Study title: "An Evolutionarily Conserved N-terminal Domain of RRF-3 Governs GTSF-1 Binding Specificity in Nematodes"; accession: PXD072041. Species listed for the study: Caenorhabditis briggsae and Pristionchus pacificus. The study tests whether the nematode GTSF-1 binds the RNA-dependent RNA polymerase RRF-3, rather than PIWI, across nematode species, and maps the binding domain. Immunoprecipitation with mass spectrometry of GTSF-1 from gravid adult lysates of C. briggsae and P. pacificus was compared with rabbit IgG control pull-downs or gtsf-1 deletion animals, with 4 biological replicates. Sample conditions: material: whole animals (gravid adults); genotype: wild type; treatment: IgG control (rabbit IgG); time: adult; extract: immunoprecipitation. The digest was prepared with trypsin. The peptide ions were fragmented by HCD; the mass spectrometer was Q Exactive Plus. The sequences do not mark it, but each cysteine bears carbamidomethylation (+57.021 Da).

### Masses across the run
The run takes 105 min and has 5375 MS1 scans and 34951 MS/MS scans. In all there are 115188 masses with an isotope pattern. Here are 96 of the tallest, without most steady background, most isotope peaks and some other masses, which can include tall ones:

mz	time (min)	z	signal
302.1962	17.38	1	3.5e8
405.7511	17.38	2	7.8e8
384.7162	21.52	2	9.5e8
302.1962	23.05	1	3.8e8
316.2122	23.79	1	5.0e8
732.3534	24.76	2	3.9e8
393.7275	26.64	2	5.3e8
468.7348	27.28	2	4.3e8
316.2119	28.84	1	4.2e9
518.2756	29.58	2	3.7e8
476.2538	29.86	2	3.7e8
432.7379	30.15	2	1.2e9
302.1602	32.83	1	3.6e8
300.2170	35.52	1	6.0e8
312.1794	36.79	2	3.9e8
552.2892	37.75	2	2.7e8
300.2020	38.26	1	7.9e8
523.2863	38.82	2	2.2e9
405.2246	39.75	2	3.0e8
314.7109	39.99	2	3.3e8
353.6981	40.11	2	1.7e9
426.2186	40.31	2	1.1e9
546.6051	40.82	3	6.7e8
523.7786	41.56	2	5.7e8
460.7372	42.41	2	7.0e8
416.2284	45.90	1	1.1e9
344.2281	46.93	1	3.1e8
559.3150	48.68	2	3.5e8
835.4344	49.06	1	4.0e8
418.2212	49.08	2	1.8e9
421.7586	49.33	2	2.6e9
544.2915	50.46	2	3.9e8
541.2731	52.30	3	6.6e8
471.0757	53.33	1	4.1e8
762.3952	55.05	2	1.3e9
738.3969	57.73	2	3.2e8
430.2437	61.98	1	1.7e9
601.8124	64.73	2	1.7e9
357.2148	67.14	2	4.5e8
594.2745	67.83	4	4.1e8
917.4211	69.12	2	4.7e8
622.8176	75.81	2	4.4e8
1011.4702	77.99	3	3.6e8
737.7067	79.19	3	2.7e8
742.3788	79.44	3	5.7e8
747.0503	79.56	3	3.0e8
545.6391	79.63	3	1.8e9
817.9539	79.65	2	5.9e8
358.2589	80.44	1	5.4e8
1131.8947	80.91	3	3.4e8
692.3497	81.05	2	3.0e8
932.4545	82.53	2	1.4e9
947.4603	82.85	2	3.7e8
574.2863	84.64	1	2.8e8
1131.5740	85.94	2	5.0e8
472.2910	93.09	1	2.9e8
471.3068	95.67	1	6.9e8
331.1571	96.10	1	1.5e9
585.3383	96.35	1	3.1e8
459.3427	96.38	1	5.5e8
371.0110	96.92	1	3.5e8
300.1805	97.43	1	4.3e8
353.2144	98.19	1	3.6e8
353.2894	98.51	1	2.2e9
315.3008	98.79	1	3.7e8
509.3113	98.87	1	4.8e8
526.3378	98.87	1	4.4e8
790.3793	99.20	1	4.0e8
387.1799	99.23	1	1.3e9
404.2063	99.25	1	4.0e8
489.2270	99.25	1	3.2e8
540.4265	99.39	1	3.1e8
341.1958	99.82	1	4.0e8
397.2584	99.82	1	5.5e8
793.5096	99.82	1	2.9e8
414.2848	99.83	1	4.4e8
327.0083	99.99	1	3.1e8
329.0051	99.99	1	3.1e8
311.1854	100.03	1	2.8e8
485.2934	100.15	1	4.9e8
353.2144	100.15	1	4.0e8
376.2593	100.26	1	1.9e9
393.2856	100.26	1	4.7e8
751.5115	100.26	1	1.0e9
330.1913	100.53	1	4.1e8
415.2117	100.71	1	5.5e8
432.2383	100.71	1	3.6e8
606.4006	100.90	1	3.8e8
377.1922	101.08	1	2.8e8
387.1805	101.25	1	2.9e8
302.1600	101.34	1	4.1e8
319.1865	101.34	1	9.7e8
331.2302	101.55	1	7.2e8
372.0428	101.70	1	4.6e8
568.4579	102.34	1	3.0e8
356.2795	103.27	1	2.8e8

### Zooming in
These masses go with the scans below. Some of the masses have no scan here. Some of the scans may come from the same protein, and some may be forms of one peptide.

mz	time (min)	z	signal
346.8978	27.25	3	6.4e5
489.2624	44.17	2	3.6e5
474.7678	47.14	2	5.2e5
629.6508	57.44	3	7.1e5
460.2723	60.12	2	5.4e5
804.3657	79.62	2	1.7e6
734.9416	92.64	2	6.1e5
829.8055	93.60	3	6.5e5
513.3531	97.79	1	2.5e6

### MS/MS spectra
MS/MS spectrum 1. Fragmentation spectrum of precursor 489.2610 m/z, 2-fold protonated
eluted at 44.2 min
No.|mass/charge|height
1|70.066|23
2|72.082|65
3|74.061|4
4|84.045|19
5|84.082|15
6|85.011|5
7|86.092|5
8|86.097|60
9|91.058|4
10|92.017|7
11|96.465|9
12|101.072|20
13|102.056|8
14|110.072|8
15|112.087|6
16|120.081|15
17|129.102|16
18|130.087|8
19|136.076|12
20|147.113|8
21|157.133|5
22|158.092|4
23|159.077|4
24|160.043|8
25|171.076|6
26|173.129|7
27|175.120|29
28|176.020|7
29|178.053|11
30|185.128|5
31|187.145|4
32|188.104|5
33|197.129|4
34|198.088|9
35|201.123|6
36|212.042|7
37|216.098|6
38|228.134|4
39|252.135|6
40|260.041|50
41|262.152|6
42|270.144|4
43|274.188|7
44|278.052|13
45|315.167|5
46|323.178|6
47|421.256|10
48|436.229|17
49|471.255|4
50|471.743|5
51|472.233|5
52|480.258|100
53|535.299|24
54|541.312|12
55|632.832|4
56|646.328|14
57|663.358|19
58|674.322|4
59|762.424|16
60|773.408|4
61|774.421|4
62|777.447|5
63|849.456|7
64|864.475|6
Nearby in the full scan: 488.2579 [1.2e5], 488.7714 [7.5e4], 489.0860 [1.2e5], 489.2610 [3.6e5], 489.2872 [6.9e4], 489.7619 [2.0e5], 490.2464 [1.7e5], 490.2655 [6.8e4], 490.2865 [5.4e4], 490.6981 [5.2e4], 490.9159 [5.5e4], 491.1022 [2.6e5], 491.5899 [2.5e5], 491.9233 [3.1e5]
Peptide candidates:
* QSVQNFVR (0.99)
Identified fragments:
ion	m/z
y1 +R	175.12
y2 +V	274.19
y3 +F	421.26
y4 +N	535.30
y5 +Q	663.36
y6 +V	762.42
y7 +S	849.46
b2 +QS	216.10
b3 +V	315.17
y1-NH3	158.09
y5-NH3	646.33
b2-H2O	198.09
a1	101.07
a2	188.10
prec-H2O++	480.26
int VQ	228.13
imm V	72.08
imm Q-NH3	84.05
imm R-NH3	112.09
imm F	120.08

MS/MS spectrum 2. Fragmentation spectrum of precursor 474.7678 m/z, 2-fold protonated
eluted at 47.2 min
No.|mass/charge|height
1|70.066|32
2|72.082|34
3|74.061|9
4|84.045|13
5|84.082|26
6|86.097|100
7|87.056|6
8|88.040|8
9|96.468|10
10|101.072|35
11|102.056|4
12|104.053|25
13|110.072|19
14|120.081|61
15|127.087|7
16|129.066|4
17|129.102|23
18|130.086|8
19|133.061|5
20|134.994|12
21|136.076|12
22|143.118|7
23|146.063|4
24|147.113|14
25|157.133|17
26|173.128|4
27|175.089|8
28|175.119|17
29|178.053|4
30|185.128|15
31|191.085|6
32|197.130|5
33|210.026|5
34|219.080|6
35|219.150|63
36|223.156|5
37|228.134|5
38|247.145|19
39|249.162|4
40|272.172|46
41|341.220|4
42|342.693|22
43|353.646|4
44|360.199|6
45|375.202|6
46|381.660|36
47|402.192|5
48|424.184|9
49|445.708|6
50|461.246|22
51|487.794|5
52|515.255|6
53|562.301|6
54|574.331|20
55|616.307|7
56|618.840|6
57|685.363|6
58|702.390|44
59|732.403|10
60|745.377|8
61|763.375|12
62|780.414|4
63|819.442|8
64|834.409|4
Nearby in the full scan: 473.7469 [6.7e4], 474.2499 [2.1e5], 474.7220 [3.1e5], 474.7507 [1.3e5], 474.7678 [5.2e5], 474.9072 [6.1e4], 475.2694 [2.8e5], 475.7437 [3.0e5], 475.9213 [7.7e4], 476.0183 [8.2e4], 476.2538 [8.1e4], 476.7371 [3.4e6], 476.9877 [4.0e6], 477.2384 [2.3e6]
Peptide candidates:
* FVQLTANR (0.98)
Identified fragments:
ion	m/z
y1 +R	175.12
y3 +AN	360.20
y4 +T	461.25
y5 +L	574.33
y6 +Q	702.39
b2 +FV	247.15
b3 +Q	375.20
y6-NH3	685.36
y6-H2O++	342.69
a2	219.15
int VQ	228.13
int VQL	341.22
imm V	72.08
imm T	74.06
imm Q-NH3	84.05
imm L/I	86.10
imm N	87.06
imm Q	101.07
imm F	120.08

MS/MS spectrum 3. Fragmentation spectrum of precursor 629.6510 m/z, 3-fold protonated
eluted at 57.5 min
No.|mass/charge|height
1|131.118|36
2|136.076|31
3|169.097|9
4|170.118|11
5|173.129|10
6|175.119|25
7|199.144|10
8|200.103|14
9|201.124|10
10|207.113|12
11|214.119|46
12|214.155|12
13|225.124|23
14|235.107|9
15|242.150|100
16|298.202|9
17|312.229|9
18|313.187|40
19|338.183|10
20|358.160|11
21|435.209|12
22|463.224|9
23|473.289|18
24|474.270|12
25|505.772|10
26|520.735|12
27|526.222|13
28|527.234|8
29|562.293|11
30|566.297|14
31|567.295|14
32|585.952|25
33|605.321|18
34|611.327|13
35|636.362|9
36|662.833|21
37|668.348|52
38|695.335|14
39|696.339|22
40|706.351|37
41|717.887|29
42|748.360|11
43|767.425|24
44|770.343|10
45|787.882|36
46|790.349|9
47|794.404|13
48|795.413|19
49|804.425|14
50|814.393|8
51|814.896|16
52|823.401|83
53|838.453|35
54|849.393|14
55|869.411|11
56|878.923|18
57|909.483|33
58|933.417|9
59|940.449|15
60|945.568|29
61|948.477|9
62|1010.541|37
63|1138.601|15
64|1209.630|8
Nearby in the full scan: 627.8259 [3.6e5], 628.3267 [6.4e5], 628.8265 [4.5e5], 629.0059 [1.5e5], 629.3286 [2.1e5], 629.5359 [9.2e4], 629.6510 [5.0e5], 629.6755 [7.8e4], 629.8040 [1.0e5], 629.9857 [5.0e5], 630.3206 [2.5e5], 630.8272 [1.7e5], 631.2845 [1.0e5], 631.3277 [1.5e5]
Peptide candidates:
* IQAYSDAQTAAVGHAIDR (0.99)
Identified fragments:
ion	m/z
y1 +R	175.12
y4 +AID	474.27
y5 +H	611.33
y6 +G	668.35
y8 +AV	838.45
y9 +A	909.48
y10 +T	1010.54
y10++	505.77
y11 +Q	1138.60
y12 +A	1209.63
y12++	605.32
y13++ +D	662.83
y14++ +S	706.35
y15++ +Y	787.88
y16++ +A	823.40
b2 +IQ	242.15
b3 +A	313.19
y16-H2O++	814.39
y16-NH3++	814.90
y17-NH3++	878.92
b2-NH3	225.12
a2	214.16
int QA	200.10
int AY-CO	207.11
int AY	235.11
imm Y	136.08

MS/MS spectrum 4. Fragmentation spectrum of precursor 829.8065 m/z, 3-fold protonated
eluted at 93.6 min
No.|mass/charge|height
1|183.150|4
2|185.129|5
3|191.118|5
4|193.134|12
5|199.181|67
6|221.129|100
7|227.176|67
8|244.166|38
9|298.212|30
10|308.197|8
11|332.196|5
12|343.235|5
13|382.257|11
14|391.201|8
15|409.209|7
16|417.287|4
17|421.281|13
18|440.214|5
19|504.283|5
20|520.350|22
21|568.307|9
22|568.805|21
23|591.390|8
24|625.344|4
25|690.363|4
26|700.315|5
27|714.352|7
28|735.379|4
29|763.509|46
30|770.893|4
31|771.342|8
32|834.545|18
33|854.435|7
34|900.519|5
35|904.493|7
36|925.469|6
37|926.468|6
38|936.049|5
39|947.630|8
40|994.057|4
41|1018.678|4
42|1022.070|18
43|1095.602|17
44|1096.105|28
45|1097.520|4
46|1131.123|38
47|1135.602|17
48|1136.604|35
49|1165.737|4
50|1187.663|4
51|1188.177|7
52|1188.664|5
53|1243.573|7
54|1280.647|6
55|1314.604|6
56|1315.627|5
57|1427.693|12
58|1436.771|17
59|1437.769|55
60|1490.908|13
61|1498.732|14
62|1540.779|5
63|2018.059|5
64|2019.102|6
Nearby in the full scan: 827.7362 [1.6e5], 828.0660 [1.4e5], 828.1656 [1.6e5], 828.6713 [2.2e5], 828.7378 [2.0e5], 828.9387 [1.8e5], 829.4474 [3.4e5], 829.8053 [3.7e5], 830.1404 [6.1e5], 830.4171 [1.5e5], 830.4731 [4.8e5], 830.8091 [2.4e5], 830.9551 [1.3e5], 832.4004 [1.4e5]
Peptide candidates:
* ILAFGDAATHPLDFAIAPPLLVPK (0.99)
Identified fragments:
ion	m/z
y2 +PK	244.17
y3 +V	343.24
y7	763.51
y7++	382.26
y8 +A	834.55
y9 +I	947.63
y11 +FA	1165.74
y14 +PLD	1490.91
y17++ +ATH	900.52
y18++ +A	936.05
y20++ +GD	1022.07
y21++ +F	1095.60
y22++ +A	1131.12
y23++ +L	1187.66
b2 +IL	227.18
b3 +A	298.21
b14++	735.38
b15 +A	1540.78
b15++	770.89
a2	199.18
int LA	185.13
int PPL	308.20
int LAF	332.20
int PPLL	421.28
int PPLLV	520.35
y21++ M+1	1096.11

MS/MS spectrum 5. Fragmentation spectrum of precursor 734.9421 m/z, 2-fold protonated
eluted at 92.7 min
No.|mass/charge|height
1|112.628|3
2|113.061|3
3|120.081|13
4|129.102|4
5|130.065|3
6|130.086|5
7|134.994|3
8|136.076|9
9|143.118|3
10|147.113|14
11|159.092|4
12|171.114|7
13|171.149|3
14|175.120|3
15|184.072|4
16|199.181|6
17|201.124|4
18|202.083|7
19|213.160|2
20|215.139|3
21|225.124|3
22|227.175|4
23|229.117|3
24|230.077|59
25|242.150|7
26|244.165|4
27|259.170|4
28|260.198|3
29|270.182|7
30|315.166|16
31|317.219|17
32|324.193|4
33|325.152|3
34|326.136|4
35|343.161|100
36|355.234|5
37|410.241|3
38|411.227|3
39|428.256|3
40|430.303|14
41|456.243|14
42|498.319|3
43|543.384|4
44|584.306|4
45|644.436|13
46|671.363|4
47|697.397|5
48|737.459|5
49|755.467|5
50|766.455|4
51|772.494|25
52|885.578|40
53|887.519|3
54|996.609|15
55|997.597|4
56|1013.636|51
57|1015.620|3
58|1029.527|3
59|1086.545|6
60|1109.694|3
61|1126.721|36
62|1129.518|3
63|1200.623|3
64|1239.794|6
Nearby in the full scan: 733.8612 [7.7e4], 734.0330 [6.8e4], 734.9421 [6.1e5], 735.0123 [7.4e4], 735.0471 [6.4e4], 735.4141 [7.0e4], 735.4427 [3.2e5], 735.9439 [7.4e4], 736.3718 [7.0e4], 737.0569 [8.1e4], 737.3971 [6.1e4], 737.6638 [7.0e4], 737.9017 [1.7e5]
Peptide candidates:
* NDLLQLQTILGLK (0.99)
Identified fragments:
ion	m/z
y1 +K	147.11
y2 +L	260.20
y3 +G	317.22
y4 +L	430.30
y5 +I	543.38
y6 +T	644.44
y7 +Q	772.49
y8 +L	885.58
y9 +Q	1013.64
y10 +L	1126.72
y11 +L	1239.79
b2 +ND	230.08
b3 +L	343.16
b4 +L	456.24
b5 +Q	584.31
y1-H2O	129.10
y1-NH3	130.09
y7-NH3	755.47
y9-NH3	996.61
y9-H2O++	498.32
y10-NH3	1109.69
b3-H2O	325.15
b3-NH3	326.14
a2	202.08
a3	315.17
int LG-CO	143.12
int LG	171.11
int LL-CO	199.18
int DL-CO	201.12
int TI	215.14
int LL	227.18
int DL	229.12
int LQ	242.15
int LLQ	355.23

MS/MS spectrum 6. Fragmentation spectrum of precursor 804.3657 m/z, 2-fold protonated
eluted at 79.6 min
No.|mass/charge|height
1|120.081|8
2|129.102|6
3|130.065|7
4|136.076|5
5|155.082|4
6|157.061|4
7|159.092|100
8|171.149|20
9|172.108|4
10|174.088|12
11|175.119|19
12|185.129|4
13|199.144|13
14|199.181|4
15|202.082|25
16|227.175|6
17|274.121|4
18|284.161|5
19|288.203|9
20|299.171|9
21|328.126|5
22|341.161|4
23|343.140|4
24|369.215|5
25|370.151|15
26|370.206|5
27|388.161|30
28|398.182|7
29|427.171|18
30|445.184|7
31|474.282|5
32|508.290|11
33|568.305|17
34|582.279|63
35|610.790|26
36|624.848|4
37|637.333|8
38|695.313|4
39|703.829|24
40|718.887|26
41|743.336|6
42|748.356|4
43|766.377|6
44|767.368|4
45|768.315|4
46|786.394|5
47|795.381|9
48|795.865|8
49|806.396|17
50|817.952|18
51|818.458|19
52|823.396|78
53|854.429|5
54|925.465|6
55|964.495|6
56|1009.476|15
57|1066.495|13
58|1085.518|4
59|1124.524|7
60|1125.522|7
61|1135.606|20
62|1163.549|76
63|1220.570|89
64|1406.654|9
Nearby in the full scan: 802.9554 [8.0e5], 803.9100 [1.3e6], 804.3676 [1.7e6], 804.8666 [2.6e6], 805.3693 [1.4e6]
Peptide candidates:
* NSWGPGWGEEGYIR (0.99)
Identified fragments:
ion	m/z
y1 +R	175.12
y2 +I	288.20
y4 +GY	508.29
y5 +E	637.33
y6 +E	766.38
y7 +G	823.40
y8 +W	1009.48
y9 +G	1066.50
y10 +P	1163.55
y10++	582.28
y11 +G	1220.57
y11++	610.79
y12 +W	1406.65
y12++	703.83
b2 +NS	202.08
b3 +W	388.16
b4 +G	445.18
y6-H2O	748.36
y12-NH3++	695.31
b3-H2O	370.15
b4-H2O	427.17
b7-NH3	768.32
a2	174.09
int GP	155.08
int SW	274.12
int WGP	341.16
int WGPG	398.18
imm Y	136.08
imm W	159.09

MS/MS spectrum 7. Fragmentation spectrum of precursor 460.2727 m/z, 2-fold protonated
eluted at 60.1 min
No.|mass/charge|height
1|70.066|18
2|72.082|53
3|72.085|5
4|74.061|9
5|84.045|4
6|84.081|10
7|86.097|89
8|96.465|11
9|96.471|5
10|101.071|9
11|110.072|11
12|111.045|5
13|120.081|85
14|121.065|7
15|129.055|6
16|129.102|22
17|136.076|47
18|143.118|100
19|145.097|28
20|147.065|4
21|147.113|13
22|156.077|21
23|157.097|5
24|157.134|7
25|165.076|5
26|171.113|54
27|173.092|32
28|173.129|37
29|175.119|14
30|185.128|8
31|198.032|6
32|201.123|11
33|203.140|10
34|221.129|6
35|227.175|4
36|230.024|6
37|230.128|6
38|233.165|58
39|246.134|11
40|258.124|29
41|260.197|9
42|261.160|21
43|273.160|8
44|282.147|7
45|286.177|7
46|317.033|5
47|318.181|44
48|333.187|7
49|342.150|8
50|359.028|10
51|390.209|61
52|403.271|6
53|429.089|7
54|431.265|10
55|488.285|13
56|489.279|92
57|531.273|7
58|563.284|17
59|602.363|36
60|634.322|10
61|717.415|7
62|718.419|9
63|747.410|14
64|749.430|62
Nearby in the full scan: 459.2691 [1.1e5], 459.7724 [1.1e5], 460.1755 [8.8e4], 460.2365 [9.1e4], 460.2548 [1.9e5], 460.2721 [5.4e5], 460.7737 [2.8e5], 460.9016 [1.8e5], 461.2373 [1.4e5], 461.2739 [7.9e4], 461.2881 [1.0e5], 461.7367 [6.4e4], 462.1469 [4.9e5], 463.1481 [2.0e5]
Peptide candidates:
* AVFIVGASR (0.99)
Identified fragments:
ion	m/z
y1 +R	175.12
y3 +AS	333.19
y4 +G	390.21
y5 +V	489.28
y6 +I	602.36
y7 +F	749.43
b2 +AV	171.11
b3 +F	318.18
b4 +I	431.27
a2	143.12
a4	403.27
int VG-CO	129.10
int VG	157.10
int FI-CO	233.17
int FI	261.16
imm V	72.08
imm L/I	86.10
imm F	120.08

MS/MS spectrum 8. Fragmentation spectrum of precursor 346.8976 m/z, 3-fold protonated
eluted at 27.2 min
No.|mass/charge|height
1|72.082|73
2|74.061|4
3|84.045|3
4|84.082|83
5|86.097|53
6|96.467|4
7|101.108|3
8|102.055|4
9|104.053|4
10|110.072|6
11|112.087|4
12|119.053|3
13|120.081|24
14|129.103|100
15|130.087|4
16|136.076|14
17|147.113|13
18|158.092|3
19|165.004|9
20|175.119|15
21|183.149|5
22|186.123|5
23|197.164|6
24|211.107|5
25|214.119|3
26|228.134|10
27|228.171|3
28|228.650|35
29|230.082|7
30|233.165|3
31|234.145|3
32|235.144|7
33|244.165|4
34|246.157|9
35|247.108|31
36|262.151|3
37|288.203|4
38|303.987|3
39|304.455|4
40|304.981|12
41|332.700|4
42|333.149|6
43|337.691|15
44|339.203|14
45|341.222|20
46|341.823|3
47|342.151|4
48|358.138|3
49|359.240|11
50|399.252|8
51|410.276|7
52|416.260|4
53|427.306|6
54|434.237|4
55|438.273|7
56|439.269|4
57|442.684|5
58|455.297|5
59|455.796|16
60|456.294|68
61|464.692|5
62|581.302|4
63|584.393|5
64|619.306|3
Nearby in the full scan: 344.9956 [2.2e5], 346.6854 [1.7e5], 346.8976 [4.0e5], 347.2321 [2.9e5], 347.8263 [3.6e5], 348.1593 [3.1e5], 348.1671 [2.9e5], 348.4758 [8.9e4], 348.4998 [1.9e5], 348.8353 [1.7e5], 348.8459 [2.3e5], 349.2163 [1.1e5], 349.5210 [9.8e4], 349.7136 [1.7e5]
Peptide candidates:
* KLNVKPLAR (0.99)
Identified fragments:
ion	m/z
y1 +R	175.12
y2 +A	246.16
y3 +L	359.24
y4 +P	456.29
y4++	228.65
y5 +K	584.39
y7++ +NV	399.25
y8++ +L	455.80
b4	455.30
y1-NH3	158.09
y4-NH3	439.27
b3-NH3	339.20
b4-NH3	438.27
a1	101.11
a4	427.31
prec-NH3+++	341.22
int NV-CO	186.12
int NV	214.12
int LN	228.13
int VK	228.17
int KPLA	410.28
imm V	72.08
imm K-NH3	84.08
imm L/I	86.10
imm R-NH3	112.09

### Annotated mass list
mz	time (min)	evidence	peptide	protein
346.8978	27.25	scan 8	KLNVKPLAR	Uncharacterized protein (A0A8R1YBW2)
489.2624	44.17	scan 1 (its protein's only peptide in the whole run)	QSVQNFVR	Pqn-87 (A0A2A6CYM2) (rests on one peptide)
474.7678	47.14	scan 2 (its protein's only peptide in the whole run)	FVQLTANR	Uncharacterized protein (A0A2A6B2H0) (rests on one peptide)
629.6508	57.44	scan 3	IQAYSDAQTAAVGHAIDR	Uncharacterized protein (A0A2A6C472)
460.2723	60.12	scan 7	AVFIVGASR	Uncharacterized protein (A0A8R1YBW2)
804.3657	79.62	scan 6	NSWGPGWGEEGYIR	Cpl-1 (A0A2A6C9T1)
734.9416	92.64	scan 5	NDLLQLQTILGLK	Uncharacterized protein (A0A2A6C472)
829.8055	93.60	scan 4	ILAFGDAATHPLDFAIAPPLLVPK	Uncharacterized protein (A0A8R1YBW2)
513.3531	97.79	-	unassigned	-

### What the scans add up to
- Scans 3 and 5: 2 peptides of Uncharacterized protein (WBGene00106431, A0A2A6C472, Pristionchus pacificus). These scans cover residues 131-148 and 222-234 of its 562 residues.
- Scans 4, 7 and 8: 3 peptides of Uncharacterized protein (WBGene00099611, A0A8R1YBW2, Pristionchus pacificus). These scans cover residues 25-33 and 285-317 of its 409 residues.